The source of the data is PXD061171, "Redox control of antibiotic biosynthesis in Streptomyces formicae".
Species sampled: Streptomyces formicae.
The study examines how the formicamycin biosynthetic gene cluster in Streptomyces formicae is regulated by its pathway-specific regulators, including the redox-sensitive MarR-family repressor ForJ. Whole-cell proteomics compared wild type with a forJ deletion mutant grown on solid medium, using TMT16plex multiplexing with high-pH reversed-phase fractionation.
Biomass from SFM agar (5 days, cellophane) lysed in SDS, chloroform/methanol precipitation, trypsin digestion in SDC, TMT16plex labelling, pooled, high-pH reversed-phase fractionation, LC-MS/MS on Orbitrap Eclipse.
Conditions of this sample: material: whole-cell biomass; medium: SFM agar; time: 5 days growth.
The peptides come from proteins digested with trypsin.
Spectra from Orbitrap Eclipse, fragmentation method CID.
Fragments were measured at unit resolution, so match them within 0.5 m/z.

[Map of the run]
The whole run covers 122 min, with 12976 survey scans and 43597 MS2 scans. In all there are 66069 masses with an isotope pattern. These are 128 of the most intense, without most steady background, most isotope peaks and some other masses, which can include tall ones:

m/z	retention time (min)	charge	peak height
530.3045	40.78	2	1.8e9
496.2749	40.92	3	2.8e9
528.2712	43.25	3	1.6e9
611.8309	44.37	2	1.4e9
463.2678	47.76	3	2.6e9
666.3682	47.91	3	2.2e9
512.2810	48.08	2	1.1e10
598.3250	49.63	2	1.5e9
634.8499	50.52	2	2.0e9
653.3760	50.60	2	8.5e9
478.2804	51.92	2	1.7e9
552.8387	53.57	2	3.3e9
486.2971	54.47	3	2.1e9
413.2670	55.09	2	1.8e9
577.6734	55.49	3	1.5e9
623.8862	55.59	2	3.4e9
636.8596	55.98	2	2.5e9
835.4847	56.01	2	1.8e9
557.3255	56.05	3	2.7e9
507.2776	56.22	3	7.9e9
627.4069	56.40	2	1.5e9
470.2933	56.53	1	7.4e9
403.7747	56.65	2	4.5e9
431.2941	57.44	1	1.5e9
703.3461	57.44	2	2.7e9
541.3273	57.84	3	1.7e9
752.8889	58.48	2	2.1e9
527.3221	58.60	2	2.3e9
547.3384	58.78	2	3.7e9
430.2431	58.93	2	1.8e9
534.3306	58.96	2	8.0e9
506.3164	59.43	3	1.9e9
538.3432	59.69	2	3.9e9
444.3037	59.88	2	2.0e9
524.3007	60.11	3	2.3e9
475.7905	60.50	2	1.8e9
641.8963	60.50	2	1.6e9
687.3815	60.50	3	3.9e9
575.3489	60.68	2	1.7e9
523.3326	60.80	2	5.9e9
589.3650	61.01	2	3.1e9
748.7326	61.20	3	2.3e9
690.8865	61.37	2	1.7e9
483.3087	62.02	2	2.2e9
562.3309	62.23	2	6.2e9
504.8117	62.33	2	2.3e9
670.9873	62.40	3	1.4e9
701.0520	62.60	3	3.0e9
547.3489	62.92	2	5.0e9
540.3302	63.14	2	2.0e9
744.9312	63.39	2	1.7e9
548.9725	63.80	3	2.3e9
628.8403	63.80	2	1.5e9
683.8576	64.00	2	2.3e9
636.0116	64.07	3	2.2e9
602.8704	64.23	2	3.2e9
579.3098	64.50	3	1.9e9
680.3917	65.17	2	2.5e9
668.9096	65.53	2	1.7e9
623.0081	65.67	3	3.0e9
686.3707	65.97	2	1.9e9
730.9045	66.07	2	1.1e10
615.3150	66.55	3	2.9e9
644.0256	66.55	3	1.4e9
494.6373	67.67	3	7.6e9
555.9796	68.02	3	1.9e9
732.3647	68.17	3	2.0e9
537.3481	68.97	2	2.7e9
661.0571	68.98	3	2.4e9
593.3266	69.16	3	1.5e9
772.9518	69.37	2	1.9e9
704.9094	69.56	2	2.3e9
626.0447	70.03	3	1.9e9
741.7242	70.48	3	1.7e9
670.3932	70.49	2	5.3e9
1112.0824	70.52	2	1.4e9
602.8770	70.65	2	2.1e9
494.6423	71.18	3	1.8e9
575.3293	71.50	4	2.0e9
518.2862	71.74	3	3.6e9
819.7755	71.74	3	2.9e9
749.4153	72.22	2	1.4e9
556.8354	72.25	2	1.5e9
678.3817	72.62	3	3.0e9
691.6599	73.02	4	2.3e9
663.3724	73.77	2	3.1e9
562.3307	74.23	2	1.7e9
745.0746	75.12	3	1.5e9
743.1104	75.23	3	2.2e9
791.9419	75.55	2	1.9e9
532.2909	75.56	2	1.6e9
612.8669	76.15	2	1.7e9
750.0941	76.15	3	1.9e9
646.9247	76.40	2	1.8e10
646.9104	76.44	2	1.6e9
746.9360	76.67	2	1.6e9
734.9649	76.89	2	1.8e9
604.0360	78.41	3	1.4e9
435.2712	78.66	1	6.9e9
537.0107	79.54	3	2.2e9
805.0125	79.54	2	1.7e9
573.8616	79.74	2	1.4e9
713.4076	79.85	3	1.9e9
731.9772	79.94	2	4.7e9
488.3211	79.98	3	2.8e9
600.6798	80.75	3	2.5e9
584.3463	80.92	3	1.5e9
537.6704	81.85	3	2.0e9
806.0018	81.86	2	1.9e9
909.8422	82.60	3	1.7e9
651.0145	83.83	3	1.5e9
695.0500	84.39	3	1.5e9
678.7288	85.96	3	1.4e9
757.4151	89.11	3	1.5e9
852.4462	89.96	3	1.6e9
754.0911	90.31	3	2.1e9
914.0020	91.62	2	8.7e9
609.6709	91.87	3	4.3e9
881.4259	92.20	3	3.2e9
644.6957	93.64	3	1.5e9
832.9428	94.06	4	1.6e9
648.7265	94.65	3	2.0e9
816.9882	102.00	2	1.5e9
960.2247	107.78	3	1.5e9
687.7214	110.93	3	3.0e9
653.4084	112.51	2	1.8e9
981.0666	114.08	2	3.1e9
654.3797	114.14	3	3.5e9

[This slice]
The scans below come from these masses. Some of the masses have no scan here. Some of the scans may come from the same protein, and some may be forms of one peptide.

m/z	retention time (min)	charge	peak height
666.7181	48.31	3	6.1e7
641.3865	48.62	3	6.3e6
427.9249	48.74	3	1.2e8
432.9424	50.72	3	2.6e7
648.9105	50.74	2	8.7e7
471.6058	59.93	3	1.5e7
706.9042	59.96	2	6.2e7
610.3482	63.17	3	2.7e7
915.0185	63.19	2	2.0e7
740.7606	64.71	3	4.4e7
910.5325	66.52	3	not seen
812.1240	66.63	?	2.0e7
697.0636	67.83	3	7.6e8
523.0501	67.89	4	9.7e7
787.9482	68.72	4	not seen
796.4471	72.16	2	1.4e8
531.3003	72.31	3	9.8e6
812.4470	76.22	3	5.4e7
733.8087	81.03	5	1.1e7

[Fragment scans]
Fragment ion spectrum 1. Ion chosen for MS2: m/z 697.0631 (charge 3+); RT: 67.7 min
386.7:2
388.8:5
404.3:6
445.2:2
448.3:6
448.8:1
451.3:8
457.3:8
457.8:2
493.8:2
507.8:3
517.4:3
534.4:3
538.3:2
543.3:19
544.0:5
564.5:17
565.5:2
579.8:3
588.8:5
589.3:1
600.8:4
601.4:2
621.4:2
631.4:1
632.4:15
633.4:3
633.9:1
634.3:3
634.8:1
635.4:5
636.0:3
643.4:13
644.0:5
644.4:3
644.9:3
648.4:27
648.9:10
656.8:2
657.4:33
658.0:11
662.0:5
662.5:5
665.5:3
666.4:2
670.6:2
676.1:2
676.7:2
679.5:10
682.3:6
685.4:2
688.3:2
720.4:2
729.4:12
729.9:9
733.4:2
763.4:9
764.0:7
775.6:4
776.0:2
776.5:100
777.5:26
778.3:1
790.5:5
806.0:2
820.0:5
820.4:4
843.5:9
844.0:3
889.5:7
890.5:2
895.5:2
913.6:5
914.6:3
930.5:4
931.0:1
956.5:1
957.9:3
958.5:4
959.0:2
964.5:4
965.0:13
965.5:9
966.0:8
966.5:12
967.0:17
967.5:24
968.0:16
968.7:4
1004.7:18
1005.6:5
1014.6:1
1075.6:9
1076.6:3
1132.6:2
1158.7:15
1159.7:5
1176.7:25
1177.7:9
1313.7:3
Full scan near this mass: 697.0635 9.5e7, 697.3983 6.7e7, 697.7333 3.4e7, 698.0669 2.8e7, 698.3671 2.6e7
First choice: [+304.2071]-VLDTGVDATHPDLK[+304.2071] (confidence 99%)
From: Peptidase S8/S53 domain-containing protein (KY5_5080, A0A291QEW0)
Peaks accounted for: 451.3 -> y1 +K[+304.2071]; 564.5 -> y2 +L; 679.5 -> y3 +D; 776.5 -> y4 +P; 913.6 -> y5 +H; 457.3 -> y5 2+; 543.3 -> y7 2+ +AT; 729.4 -> y11 2+; 843.5 -> y13 2+ +LD; 404.3 -> b1 +[+304.2071]-V; 517.4 -> b2 +L; 632.4 -> b3 +D; 733.4 -> b4 +T; 790.5 -> b5 +G; 889.5 -> b6 +V; 1004.7 -> b7 +D; 1075.6 -> b8 +A; 1176.7 -> b9 +T; 588.8 -> b9 2+; 1313.7 -> b10 +H; 657.4 -> b10 2+; 763.4 -> b12 2+ +PD; 820.0 -> b13 2+ +L; 662.5 -> y3-NH3; 1158.7 -> b9-H2O; 648.4 -> b10-H2O 2+; 565.5 -> y2 iso1; 633.4 -> b3 iso1; 777.5 -> y4 iso1; 890.5 -> b6 iso1; 914.6 -> y5 iso1; 1005.6 -> b7 iso1; 1076.6 -> b8 iso1; 1159.7 -> b9-H2O iso1; 1177.7 -> b9 iso1

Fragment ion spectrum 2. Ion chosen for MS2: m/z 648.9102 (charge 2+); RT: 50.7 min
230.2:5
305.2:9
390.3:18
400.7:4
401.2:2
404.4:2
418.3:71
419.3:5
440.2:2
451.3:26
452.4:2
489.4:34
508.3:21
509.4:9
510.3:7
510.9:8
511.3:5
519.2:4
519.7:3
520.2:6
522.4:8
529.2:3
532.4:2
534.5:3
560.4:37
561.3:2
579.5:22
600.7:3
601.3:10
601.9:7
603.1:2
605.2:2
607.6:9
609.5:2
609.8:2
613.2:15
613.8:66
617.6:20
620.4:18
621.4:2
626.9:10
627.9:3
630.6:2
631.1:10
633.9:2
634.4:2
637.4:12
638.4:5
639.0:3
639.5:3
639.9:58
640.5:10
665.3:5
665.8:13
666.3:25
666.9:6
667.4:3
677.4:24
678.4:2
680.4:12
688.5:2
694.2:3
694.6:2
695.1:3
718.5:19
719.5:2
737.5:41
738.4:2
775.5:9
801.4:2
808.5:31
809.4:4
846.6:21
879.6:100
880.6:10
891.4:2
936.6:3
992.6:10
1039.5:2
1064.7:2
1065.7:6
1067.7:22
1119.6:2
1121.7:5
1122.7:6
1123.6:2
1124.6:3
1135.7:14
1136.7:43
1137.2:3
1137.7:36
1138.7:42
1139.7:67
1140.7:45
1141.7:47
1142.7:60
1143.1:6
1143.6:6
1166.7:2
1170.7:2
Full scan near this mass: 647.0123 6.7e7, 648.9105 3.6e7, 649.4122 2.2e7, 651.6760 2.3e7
First choice: [+304.2071]-IAAGTGAK[+304.2071] (confidence 99%)
From: Peptidase S8/S53 domain-containing protein (KY5_5080, A0A291QEW0)
Peaks accounted for: 451.3 -> y1 +K[+304.2071]; 522.4 -> y2 +A; 579.5 -> y3 +G; 680.4 -> y4 +T; 737.5 -> y5 +G; 808.5 -> y6 +A; 879.6 -> y7 +A; 418.3 -> b1 +[+304.2071]-I; 489.4 -> b2 +A; 560.4 -> b3 +A; 718.5 -> b5 +GT; 775.5 -> b6 +G; 846.6 -> b7 +A; 390.3 -> a1; 639.9 -> parent-H2O 2+; 419.3 -> b1 iso1; 452.4 -> y1 iso1; 561.3 -> b3 iso1; 738.4 -> y5 iso1; 809.4 -> y6 iso1; 880.6 -> y7 iso1

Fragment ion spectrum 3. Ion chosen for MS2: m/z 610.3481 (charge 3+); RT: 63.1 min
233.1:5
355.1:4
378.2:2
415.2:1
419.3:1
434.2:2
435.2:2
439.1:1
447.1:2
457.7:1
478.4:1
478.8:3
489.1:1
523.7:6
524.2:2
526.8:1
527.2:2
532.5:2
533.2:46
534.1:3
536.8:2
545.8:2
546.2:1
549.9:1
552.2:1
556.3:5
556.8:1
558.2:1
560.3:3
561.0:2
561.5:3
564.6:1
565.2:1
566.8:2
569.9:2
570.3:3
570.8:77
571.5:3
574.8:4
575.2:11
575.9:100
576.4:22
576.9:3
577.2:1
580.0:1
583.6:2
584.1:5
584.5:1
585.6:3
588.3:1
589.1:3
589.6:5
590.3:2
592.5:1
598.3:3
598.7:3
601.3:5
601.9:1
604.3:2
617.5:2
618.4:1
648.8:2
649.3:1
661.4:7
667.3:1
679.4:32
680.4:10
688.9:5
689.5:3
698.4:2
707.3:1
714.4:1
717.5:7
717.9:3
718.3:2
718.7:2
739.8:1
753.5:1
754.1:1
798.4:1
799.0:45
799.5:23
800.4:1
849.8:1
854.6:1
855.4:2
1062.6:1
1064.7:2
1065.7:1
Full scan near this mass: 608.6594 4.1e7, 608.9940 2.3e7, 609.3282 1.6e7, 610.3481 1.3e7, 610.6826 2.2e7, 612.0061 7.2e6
First choice: [+304.2071]-EVGQK[+304.2071]PEGYLT (confidence 99%)
From: Peptidase S8/S53 domain-containing protein (KY5_5080, A0A291QEW0)
Peaks accounted for: 233.1 -> y2 +LT; 679.4 -> y6; 556.3 -> y7 2+ +K[+304.2071]; 533.2 -> b2 +[+304.2071]-EV; 575.9 -> b5 2+ +GQK[+304.2071]; 688.9 -> b7 2+ +PE; 717.5 -> b8 2+ +G; 799.0 -> b9 2+ +Y; 855.4 -> b10 2+ +L; 534.1 -> b2 iso1; 680.4 -> y6 iso1

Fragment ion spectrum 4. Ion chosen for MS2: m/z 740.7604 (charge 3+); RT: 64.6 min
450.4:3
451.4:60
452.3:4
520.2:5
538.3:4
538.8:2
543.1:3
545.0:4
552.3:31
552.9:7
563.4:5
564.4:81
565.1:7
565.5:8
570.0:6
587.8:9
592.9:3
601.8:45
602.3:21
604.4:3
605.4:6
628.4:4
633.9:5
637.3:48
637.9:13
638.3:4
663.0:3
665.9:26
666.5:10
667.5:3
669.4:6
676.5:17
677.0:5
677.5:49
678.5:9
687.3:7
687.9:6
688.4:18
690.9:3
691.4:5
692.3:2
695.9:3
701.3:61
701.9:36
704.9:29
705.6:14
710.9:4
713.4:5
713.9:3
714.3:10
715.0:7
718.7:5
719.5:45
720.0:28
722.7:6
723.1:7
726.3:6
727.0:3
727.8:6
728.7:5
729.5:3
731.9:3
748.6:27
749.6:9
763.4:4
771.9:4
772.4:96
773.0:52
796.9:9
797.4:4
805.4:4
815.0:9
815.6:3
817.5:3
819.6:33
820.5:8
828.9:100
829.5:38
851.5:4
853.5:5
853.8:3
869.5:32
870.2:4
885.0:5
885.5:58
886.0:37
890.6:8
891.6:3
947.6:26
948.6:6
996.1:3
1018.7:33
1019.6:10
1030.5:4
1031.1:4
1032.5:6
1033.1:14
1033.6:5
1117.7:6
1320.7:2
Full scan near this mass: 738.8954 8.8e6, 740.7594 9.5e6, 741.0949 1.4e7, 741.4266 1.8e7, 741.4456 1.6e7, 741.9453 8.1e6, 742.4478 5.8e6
First choice: [+304.2071]-GTSM[+15.9949]ATPHVAGAAAILK[+304.2071] (confidence 99%)
From: Peptidase S8/S53 domain-containing protein (KY5_5080, A0A291QEW0)
Peaks accounted for: 451.4 -> y1 +K[+304.2071]; 564.4 -> y2 +L; 677.5 -> y3 +I; 748.6 -> y4 +A; 819.6 -> y5 +A; 890.6 -> y6 +A; 947.6 -> y7 +G; 1018.7 -> y8 +A; 1117.7 -> y9 +V; 676.5 -> y11 2+ +PH; 727.0 -> y12 2+ +T; 869.5 -> b6; 552.3 -> b8 2+ +PH; 601.8 -> b9 2+ +V; 637.3 -> b10 2+ +A; 665.9 -> b11 2+ +G; 701.3 -> b12 2+ +A; 772.4 -> b14 2+ +AA; 828.9 -> b15 2+ +I; 885.5 -> b16 2+ +L; 851.5 -> b6-H2O; 452.3 -> y1 iso1; 678.5 -> y3 iso1; 749.6 -> y4 iso1; 820.5 -> y5 iso1; 891.6 -> y6 iso1; 1019.6 -> y8 iso1

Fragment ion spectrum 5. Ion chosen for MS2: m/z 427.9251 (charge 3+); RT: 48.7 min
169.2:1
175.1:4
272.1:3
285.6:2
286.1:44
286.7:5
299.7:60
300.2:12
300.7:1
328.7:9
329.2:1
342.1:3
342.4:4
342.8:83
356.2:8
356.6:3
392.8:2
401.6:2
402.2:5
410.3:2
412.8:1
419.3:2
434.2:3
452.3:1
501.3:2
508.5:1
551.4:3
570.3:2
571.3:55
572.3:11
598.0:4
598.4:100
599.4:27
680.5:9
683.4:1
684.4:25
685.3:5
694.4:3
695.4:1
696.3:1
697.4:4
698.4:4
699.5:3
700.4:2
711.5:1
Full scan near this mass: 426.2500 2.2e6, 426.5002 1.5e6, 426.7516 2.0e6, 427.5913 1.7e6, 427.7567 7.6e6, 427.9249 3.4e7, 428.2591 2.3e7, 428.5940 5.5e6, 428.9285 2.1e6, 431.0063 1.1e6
First choice: [+304.2071]-EHIPVQVR (confidence 99%)
From: Peptidase S8/S53 domain-containing protein (KY5_5080, A0A291QEW0)
Peaks accounted for: 175.1 -> y1 +R; 402.2 -> y3 +QV; 501.3 -> y4 +V; 598.4 -> y5 +P; 299.7 -> y5 2+; 711.5 -> y6 +I; 356.2 -> y6 2+; 434.2 -> b1 +[+304.2071]-E; 571.3 -> b2 +H; 286.1 -> b2 2+; 684.4 -> b3 +I; 342.8 -> b3 2+; 572.3 -> b2 iso1; 599.4 -> y5 iso1; 685.3 -> b3 iso1

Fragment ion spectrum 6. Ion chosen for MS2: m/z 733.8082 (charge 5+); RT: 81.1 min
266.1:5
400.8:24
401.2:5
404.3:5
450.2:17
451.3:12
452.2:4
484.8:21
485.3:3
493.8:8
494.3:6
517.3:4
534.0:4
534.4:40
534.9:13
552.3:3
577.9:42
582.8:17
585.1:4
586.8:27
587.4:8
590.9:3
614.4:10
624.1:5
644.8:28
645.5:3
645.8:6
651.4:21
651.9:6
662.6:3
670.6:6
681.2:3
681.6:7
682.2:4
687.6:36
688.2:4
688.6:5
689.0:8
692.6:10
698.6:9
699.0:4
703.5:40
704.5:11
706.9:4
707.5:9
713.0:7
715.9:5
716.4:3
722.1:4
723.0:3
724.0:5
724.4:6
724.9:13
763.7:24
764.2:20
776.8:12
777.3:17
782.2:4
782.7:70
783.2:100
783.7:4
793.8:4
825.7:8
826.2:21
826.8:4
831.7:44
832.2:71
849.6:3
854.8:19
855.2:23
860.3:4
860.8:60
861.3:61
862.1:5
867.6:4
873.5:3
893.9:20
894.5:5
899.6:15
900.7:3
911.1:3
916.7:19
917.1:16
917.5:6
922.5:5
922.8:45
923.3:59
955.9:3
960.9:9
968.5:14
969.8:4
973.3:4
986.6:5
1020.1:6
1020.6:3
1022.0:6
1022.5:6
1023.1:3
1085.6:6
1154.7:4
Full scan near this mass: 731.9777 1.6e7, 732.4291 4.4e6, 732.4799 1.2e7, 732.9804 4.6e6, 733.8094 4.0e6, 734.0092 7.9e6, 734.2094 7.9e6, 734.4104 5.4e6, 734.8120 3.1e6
First choice: [+304.2071]-VIADPVSVSFGTQQWPHTDDK[+304.2071]PVTK[+304.2071] (confidence 99%)
From: Peptidase S8/S53 domain-containing protein (KY5_5080, A0A291QEW0)
Peaks accounted for: 552.3 -> y2 +TK[+304.2071]; 651.4 -> y3 +V; 687.6 -> y12 3+; 783.2 -> y15 3+ +GTQ; 832.2 -> y16 3+ +F; 861.3 -> y17 3+ +S; 893.9 -> y18 3+ +V; 923.3 -> y19 3+ +S; 404.3 -> b1 +[+304.2071]-V; 517.3 -> b2 +I; 703.5 -> b4 +AD; 899.6 -> b6 +PV; 986.6 -> b7 +S; 1085.6 -> b8 +V; 960.9 -> b15 2+; 968.5 -> b7-H2O; 1154.7 -> b9-H2O; 704.5 -> b4 iso1; 900.7 -> b6 iso1

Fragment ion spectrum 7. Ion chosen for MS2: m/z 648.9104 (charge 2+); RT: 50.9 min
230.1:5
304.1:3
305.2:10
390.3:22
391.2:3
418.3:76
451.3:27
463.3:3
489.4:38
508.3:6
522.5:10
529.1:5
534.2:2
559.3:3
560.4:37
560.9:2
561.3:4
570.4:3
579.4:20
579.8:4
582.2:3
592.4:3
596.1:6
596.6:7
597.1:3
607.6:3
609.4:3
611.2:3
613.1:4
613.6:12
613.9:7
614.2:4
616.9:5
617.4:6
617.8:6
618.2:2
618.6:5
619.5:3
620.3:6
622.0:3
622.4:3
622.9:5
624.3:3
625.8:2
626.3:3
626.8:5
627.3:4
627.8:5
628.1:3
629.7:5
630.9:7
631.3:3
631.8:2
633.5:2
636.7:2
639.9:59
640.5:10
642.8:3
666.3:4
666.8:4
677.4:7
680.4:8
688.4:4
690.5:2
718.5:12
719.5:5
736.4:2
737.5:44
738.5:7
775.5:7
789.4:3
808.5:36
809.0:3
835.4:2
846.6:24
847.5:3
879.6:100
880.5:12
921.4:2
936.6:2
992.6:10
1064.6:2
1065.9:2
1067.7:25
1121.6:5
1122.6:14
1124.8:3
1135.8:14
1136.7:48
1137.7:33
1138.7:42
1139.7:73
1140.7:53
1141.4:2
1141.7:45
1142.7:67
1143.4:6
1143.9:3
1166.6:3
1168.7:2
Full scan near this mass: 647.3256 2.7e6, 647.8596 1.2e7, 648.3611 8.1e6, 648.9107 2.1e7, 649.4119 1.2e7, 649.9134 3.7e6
Same precursor as scan 2 and at about the same time. Shared peaks include scan 2's b7, y1, y2, y3, y4, y5, y6 and y7.
First choice: [+304.2071]-IAAGTGAK[+304.2071] (confidence 99%)
From: Peptidase S8/S53 domain-containing protein (KY5_5080, A0A291QEW0)
Peaks accounted for: 451.3 -> y1 +K[+304.2071]; 522.5 -> y2 +A; 579.4 -> y3 +G; 680.4 -> y4 +T; 737.5 -> y5 +G; 808.5 -> y6 +A; 879.6 -> y7 +A; 418.3 -> b1 +[+304.2071]-I; 489.4 -> b2 +A; 560.4 -> b3 +A; 617.4 -> b4 +G; 718.5 -> b5 +T; 775.5 -> b6 +G; 846.6 -> b7 +A; 390.3 -> a1; 639.9 -> parent-H2O 2+; 738.5 -> y5 iso1; 847.5 -> b7 iso1; 880.5 -> y7 iso1

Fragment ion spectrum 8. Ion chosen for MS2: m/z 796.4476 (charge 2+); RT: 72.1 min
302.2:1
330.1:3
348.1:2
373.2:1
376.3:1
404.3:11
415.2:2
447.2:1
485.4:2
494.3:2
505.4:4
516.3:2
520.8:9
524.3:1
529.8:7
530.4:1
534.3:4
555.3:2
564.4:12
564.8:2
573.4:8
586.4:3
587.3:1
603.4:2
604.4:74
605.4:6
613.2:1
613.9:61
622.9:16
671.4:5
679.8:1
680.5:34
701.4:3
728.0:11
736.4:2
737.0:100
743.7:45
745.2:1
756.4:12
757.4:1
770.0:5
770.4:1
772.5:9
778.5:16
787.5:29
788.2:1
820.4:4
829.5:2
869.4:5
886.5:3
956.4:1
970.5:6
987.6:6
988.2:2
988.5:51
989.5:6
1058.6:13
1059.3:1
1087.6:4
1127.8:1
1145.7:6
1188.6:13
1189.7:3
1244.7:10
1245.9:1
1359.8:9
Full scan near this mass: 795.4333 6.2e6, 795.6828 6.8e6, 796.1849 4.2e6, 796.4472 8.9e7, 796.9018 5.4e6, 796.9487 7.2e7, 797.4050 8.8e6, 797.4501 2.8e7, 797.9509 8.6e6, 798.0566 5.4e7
First choice: [+304.2071]-VTVPAGGTASVDLT (confidence 99%)
From: Peptidase S8/S53 domain-containing protein (KY5_5080, A0A291QEW0)
Peaks accounted for: 447.2 -> y4; 534.3 -> y5 +S; 605.4 -> y6 +A; 820.4 -> y9 +GGT; 988.5 -> y11 +PA; 1087.6 -> y12 +V; 1188.6 -> y13 +T; 404.3 -> b1 +[+304.2071]-V; 505.4 -> b2 +T; 604.4 -> b3 +V; 701.4 -> b4 +P; 772.5 -> b5 +A; 829.5 -> b6 +G; 886.5 -> b7 +G; 987.6 -> b8 +T; 1058.6 -> b9 +A; 1145.7 -> b10 +S; 1244.7 -> b11 +V; 1359.8 -> b12 +D; 330.1 -> y3-H2O; 970.5 -> y11-H2O; 586.4 -> b3-H2O; 787.5 -> parent-H2O 2+; 989.5 -> y11 iso1; 1189.7 -> y13 iso1; 1245.9 -> b11 iso1

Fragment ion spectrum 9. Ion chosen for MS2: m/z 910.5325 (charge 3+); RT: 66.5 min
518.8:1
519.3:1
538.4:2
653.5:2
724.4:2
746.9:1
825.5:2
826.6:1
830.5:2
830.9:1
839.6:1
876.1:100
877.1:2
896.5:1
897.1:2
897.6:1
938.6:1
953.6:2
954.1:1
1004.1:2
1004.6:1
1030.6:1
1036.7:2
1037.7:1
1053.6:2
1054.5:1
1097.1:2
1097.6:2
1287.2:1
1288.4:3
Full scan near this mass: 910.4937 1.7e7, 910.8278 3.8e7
First choice: [+304.2071]-K[+304.2071]VTVPAGGTASVDLTADSK[+304.2071] (confidence 90%)
From: Peptidase S8/S53 domain-containing protein (KY5_5080, A0A291QEW0)
Peaks accounted for: no assignments

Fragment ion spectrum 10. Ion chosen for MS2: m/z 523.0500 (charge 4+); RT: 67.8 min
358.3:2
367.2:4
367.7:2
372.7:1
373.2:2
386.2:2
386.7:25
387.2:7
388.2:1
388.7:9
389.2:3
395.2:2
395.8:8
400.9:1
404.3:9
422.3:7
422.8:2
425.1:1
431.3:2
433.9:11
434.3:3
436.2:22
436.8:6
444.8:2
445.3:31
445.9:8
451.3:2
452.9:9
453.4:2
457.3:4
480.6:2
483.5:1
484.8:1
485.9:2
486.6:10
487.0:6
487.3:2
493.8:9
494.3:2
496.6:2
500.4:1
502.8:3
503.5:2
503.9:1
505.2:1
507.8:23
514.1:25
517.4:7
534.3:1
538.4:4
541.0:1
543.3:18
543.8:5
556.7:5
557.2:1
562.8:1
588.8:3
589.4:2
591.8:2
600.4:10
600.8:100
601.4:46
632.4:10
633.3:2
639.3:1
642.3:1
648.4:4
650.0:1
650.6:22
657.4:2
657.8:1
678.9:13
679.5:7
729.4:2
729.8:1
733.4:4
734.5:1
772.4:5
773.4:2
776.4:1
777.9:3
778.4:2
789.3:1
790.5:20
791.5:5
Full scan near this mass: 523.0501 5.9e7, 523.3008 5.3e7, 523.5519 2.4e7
The same neutral mass as scan 1, at another charge and at about the same time. The peaks in common include that scan's b2, b3, b4, b5, y1, y3, y7 2+ and y11 2+.
First choice: [+304.2071]-VLDTGVDATHPDLK[+304.2071] (confidence 99%)
From: Peptidase S8/S53 domain-containing protein (KY5_5080, A0A291QEW0)
Peaks accounted for: 451.3 -> y1 +K[+304.2071]; 679.5 -> y3 +DL; 388.7 -> y4 2+ +P; 507.8 -> y6 2+ +TH; 543.3 -> y7 2+ +A; 600.8 -> y8 2+ +D; 650.6 -> y9 2+ +V; 433.9 -> y9 3+; 678.9 -> y10 2+ +G; 729.4 -> y11 2+ +T; 404.3 -> b1 +[+304.2071]-V; 517.4 -> b2 +L; 632.4 -> b3 +D; 733.4 -> b4 +T; 790.5 -> b5 +G; 445.3 -> b6 2+ +V; 502.8 -> b7 2+ +D; 538.4 -> b8 2+ +A; 434.3 -> y1-NH3; 772.4 -> b5-H2O; 493.8 -> b7-H2O 2+; 633.3 -> b3 iso1; 734.5 -> b4 iso1; 773.4 -> b5-H2O iso1; 791.5 -> b5 iso1

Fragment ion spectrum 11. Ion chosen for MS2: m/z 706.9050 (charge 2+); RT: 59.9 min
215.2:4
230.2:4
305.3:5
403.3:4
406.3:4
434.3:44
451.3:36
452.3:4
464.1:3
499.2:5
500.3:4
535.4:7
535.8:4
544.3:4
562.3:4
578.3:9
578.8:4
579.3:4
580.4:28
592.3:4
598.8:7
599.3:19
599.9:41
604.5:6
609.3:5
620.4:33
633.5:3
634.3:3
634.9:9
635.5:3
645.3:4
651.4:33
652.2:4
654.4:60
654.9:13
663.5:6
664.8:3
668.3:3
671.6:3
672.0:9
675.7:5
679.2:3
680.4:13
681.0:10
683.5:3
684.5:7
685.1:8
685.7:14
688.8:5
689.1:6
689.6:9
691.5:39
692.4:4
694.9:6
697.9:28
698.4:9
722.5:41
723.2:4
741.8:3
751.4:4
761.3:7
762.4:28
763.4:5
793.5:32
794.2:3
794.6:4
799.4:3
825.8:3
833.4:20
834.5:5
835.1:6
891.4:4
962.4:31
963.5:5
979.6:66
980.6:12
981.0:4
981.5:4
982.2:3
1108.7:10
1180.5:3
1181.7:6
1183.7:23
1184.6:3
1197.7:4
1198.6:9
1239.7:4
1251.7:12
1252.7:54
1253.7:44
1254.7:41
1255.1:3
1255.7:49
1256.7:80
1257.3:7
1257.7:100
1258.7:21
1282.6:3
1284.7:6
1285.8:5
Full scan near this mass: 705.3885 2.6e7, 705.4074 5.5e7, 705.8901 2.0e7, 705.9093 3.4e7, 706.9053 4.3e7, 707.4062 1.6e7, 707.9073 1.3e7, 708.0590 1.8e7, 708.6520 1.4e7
First choice: [+304.2071]-EWAAAEK[+304.2071] (confidence 99%)
From: Peptidase S8/S53 domain-containing protein (KY5_5080, A0A291QEW0)
Peaks accounted for: 451.3 -> y1 +K[+304.2071]; 580.4 -> y2 +E; 651.4 -> y3 +A; 722.5 -> y4 +A; 793.5 -> y5 +A; 979.6 -> y6 +W; 434.3 -> b1 +[+304.2071]-E; 620.4 -> b2 +W; 691.5 -> b3 +A; 762.4 -> b4 +A; 833.4 -> b5 +A; 962.4 -> b6 +E; 562.3 -> y2-H2O; 633.5 -> y3-H2O; 406.3 -> a1; 592.3 -> a2; 663.5 -> a3; 697.9 -> parent-H2O 2+; 452.3 -> y1 iso1; 692.4 -> b3 iso1; 763.4 -> b4 iso1; 834.5 -> b5 iso1; 963.5 -> b6 iso1; 980.6 -> y6 iso1

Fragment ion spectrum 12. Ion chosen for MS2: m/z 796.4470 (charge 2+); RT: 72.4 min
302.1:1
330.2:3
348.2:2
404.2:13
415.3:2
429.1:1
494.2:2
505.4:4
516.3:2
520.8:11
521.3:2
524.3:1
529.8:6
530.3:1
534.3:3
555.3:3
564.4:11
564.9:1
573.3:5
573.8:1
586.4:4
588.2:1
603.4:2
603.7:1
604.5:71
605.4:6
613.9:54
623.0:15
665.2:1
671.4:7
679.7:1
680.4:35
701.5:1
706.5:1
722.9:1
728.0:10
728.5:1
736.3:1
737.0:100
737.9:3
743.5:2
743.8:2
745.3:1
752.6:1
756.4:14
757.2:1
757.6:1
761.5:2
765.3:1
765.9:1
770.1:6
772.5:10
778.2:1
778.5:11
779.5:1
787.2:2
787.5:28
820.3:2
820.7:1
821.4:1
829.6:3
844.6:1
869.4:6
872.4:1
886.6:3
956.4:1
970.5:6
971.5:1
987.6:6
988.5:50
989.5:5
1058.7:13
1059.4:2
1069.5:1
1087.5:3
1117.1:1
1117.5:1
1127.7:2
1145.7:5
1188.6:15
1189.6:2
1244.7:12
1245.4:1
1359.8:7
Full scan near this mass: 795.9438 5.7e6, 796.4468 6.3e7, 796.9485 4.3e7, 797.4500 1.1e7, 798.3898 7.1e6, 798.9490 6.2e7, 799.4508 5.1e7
Same precursor as scan 8 and at about the same time. Recurring here: scan 8's b9, b10, b11, b12, y5, y11, y12 and y13.
First choice: [+304.2071]-VTVPAGGTASVDLT (confidence 99%)
From: Peptidase S8/S53 domain-containing protein (KY5_5080, A0A291QEW0)
Peaks accounted for: 534.3 -> y5; 988.5 -> y11; 1087.5 -> y12 +V; 1188.6 -> y13 +T; 404.2 -> b1 +[+304.2071]-V; 505.4 -> b2 +T; 604.5 -> b3 +V; 772.5 -> b5 +PA; 829.6 -> b6 +G; 886.6 -> b7 +G; 987.6 -> b8 +T; 1058.7 -> b9 +A; 1145.7 -> b10 +S; 1244.7 -> b11 +V; 1359.8 -> b12 +D; 330.2 -> y3-H2O; 970.5 -> y11-H2O; 586.4 -> b3-H2O; 1127.7 -> b10-H2O; 787.5 -> parent-H2O 2+; 971.5 -> y11-H2O iso1; 989.5 -> y11 iso1; 1189.6 -> y13 iso1

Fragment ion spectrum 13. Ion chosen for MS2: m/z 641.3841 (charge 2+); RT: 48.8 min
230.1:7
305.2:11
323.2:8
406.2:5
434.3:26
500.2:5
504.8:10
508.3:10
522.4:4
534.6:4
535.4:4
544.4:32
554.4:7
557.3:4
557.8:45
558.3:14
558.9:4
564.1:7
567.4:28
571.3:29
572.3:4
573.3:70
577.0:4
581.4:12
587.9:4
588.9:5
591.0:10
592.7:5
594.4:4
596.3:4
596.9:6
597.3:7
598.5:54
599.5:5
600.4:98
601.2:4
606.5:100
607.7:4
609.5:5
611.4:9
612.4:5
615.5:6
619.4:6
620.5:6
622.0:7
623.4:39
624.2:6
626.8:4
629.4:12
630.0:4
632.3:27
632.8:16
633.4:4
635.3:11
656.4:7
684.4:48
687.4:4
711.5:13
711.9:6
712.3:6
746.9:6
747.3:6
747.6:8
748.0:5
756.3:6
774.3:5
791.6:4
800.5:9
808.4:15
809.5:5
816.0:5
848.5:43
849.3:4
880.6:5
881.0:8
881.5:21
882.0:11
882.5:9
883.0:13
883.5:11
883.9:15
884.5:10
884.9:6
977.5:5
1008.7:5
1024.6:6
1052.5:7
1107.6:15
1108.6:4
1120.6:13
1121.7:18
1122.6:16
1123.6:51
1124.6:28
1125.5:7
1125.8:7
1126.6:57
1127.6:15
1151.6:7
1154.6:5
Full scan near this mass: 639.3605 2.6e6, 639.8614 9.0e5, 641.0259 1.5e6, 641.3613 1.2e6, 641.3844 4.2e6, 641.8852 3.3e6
Same neutral mass as scan 5, in a different charge state and at about the same time. The peaks in common include that scan's b1, b2, b3, y5 and y6.
First choice: [+304.2071]-EHIPVQVR (confidence 95%)
From: Peptidase S8/S53 domain-containing protein (KY5_5080, A0A291QEW0)
Peaks accounted for: 598.5 -> y5; 711.5 -> y6 +I; 848.5 -> y7 +H; 434.3 -> b1 +[+304.2071]-E; 571.3 -> b2 +H; 684.4 -> b3 +I; 880.6 -> b5 +PV; 1008.7 -> b6 +Q; 504.8 -> b6 2+; 1107.6 -> b7 +V; 581.4 -> y5-NH3; 406.2 -> a1; 656.4 -> a3; 632.3 -> parent-H2O 2+; 572.3 -> b2 iso1; 599.5 -> y5 iso1; 1108.6 -> b7 iso1

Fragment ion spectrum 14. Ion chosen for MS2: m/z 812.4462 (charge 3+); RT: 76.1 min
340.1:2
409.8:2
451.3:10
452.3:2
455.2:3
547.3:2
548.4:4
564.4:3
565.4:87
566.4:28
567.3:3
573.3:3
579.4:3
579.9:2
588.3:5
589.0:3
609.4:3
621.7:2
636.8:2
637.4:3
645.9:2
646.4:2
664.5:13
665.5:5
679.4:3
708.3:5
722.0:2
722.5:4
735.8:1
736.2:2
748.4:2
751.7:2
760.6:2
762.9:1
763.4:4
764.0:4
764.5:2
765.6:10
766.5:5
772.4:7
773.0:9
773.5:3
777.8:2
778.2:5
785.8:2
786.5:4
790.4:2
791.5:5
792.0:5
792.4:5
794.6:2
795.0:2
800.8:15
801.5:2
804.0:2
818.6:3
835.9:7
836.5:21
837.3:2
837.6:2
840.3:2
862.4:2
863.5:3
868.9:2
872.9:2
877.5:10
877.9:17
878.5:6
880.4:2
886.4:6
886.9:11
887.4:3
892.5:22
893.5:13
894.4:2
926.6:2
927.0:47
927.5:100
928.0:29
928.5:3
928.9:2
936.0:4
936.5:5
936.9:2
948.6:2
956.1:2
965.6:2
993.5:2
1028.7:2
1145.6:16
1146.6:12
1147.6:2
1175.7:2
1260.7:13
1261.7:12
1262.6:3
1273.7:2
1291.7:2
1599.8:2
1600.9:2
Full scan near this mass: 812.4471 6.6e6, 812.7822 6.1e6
First choice: [+304.2071]-SLGGGDTPGVDPLEATVNK[+304.2071] (confidence 99%)
From: Peptidase S8/S53 domain-containing protein (KY5_5080, A0A291QEW0)
Peaks accounted for: 451.3 -> y1 +K[+304.2071]; 565.4 -> y2 +N; 664.5 -> y3 +V; 765.6 -> y4 +T; 836.5 -> y5 +A; 1175.7 -> y8 +PLE; 588.3 -> y8 2+; 772.4 -> y12 2+; 880.4 -> y14 2+ +DT; 892.5 -> b7; 1145.6 -> b10 +PGV; 573.3 -> b10 2+; 1260.7 -> b11 +D; 679.4 -> b12 2+ +P; 1599.8 -> b14 +LE; 800.8 -> b14 2+; 886.9 -> b16 2+ +AT; 936.0 -> b17 2+ +V; 548.4 -> y2-NH3; 818.6 -> y5-H2O; 564.4 -> b10-H2O 2+; 877.5 -> b16-H2O 2+; 927.0 -> b17-H2O 2+; 452.3 -> y1 iso1; 566.4 -> y2 iso1; 665.5 -> y3 iso1; 766.5 -> y4 iso1; 893.5 -> b7 iso1; 1146.6 -> b10 iso1; 1261.7 -> b11 iso1

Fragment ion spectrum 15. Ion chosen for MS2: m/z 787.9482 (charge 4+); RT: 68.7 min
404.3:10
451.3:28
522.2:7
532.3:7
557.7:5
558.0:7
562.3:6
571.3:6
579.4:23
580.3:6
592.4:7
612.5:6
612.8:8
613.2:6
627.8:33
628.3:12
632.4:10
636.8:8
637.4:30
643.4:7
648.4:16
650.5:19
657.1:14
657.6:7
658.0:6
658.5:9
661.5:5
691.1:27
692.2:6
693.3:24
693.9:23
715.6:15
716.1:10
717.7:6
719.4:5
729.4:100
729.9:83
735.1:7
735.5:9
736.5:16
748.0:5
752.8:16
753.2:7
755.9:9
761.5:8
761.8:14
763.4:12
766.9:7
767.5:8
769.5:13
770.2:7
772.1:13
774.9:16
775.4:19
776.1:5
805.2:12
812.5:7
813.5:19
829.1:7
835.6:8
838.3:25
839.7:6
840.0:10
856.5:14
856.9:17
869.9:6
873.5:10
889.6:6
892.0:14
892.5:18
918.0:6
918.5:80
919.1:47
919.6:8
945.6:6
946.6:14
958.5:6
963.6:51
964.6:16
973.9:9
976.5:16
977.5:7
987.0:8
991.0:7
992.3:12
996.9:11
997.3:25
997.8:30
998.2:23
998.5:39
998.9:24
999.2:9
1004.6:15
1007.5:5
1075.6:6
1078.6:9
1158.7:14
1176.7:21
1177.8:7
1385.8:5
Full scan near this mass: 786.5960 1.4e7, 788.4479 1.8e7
Against scan 10, the neutral mass is about 1059.59 Da heavier. The peaks in common include that scan's b1, b3 and y1. Moved by the same mass, divided by the ion's charge: scan 10's y4 2+ to 918.5 (y11 2+ here).
First choice: [+304.2071]-VLDTGVDATHPDLK[+304.2071]DQVVGEK[+304.2071] (confidence 99%)
From: Peptidase S8/S53 domain-containing protein (KY5_5080, A0A291QEW0)
Peaks accounted for: 451.3 -> y1 +K[+304.2071]; 637.4 -> y3 +GE; 736.5 -> y4 +V; 835.6 -> y5 +V; 963.6 -> y6 +Q; 1078.6 -> y7 +D; 755.9 -> y8 2+ +K[+304.2071]; 869.9 -> y10 2+ +DL; 918.5 -> y11 2+ +P; 987.0 -> y12 2+ +H; 716.1 -> y14 3+ +AT; 840.0 -> y18 3+; 404.3 -> b1 +[+304.2071]-V; 632.4 -> b3 +LD; 889.6 -> b6 +TGV; 1004.6 -> b7 +D; 1075.6 -> b8 +A; 1176.7 -> b9 +T; 657.6 -> b10 2+ +H; 763.4 -> b12 2+ +PD; 729.4 -> b15 3+ +LK[+304.2071]D; 562.3 -> y2-H2O; 945.6 -> y6-H2O; 946.6 -> y6-NH3; 1158.7 -> b9-H2O; 648.4 -> b10-H2O 2+; 964.6 -> y6 iso1; 1177.8 -> b9 iso1

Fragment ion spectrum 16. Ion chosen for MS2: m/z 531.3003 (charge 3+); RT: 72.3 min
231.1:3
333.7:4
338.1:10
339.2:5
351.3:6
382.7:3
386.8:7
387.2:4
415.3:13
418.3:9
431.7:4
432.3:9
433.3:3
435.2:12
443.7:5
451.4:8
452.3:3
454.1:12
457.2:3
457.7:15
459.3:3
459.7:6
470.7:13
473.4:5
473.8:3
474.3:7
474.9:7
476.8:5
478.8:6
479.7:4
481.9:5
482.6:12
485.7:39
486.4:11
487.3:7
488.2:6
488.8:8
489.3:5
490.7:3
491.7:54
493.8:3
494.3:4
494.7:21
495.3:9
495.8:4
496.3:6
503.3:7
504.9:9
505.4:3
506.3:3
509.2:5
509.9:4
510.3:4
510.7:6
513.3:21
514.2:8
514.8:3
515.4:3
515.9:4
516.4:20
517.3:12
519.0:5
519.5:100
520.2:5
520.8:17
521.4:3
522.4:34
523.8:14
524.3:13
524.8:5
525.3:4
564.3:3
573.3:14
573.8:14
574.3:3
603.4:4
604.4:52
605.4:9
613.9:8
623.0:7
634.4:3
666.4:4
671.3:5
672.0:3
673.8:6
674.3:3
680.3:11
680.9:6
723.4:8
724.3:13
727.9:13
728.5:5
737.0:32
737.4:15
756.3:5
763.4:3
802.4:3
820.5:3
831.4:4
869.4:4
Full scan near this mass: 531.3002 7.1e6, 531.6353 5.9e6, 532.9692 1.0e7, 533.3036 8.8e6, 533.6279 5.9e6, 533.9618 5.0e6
The same neutral mass as scan 8, in a different charge state and at about the same time. The peaks in common include that scan's b2, b3 and y9.
First choice: [+304.2071]-VTVPAGGTASVDLT (confidence 90%)
From: Peptidase S8/S53 domain-containing protein (KY5_5080, A0A291QEW0)
Peaks accounted for: 763.4 -> y8; 820.5 -> y9 +G; 505.4 -> b2 +[+304.2071]-VT; 604.4 -> b3 +V; 573.3 -> b10 2+; 680.3 -> b12 2+ +VD; 737.0 -> b13 2+ +L; 520.8 -> b9-H2O 2+; 613.9 -> b11-H2O 2+; 727.9 -> b13-H2O 2+

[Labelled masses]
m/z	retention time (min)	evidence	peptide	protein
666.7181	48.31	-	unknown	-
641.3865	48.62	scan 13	[+304.2071]-EHIPVQVR	Peptidase S8/S53 domain-containing protein (A0A291QEW0)
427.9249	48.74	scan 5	[+304.2071]-EHIPVQVR	Peptidase S8/S53 domain-containing protein (A0A291QEW0)
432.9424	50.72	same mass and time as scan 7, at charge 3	[+304.2071]-IAAGTGAK[+304.2071]	Peptidase S8/S53 domain-containing protein (A0A291QEW0)
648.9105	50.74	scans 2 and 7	[+304.2071]-IAAGTGAK[+304.2071]	Peptidase S8/S53 domain-containing protein (A0A291QEW0)
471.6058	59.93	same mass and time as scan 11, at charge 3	[+304.2071]-EWAAAEK[+304.2071]	Peptidase S8/S53 domain-containing protein (A0A291QEW0)
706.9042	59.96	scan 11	[+304.2071]-EWAAAEK[+304.2071]	Peptidase S8/S53 domain-containing protein (A0A291QEW0)
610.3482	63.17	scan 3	[+304.2071]-EVGQK[+304.2071]PEGYLT	Peptidase S8/S53 domain-containing protein (A0A291QEW0)
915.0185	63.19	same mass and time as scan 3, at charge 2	[+304.2071]-EVGQK[+304.2071]PEGYLT	Peptidase S8/S53 domain-containing protein (A0A291QEW0)
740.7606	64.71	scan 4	[+304.2071]-GTSM[+15.9949]ATPHVAGAAAILK[+304.2071]	Peptidase S8/S53 domain-containing protein (A0A291QEW0)
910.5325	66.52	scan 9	[+304.2071]-K[+304.2071]VTVPAGGTASVDLTADSK[+304.2071]	Peptidase S8/S53 domain-containing protein (A0A291QEW0)
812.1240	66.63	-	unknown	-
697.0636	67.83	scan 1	[+304.2071]-VLDTGVDATHPDLK[+304.2071]	Peptidase S8/S53 domain-containing protein (A0A291QEW0)
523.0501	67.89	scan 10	[+304.2071]-VLDTGVDATHPDLK[+304.2071]	Peptidase S8/S53 domain-containing protein (A0A291QEW0)
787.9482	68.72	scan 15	[+304.2071]-VLDTGVDATHPDLK[+304.2071]DQVVGEK[+304.2071]	Peptidase S8/S53 domain-containing protein (A0A291QEW0)
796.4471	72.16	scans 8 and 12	[+304.2071]-VTVPAGGTASVDLT	Peptidase S8/S53 domain-containing protein (A0A291QEW0)
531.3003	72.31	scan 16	[+304.2071]-VTVPAGGTASVDLT	Peptidase S8/S53 domain-containing protein (A0A291QEW0)
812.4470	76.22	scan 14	[+304.2071]-SLGGGDTPGVDPLEATVNK[+304.2071]	Peptidase S8/S53 domain-containing protein (A0A291QEW0)
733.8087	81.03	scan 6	[+304.2071]-VIADPVSVSFGTQQWPHTDDK[+304.2071]PVTK[+304.2071]	Peptidase S8/S53 domain-containing protein (A0A291QEW0)

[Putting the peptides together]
- Scans 1, 2, 3, 4, 5, 6, 7, 8, 9, 10, 11, 12, 13, 14, 15 and 16: 11 peptides of Peptidase S8/S53 domain-containing protein (KY5_5080, A0A291QEW0). These scans cover residues 79-86, 236-256, 277-284, 320-326, 333-351, 433-443, 446-462, 506-530 and 569-587 of its 1115 residues.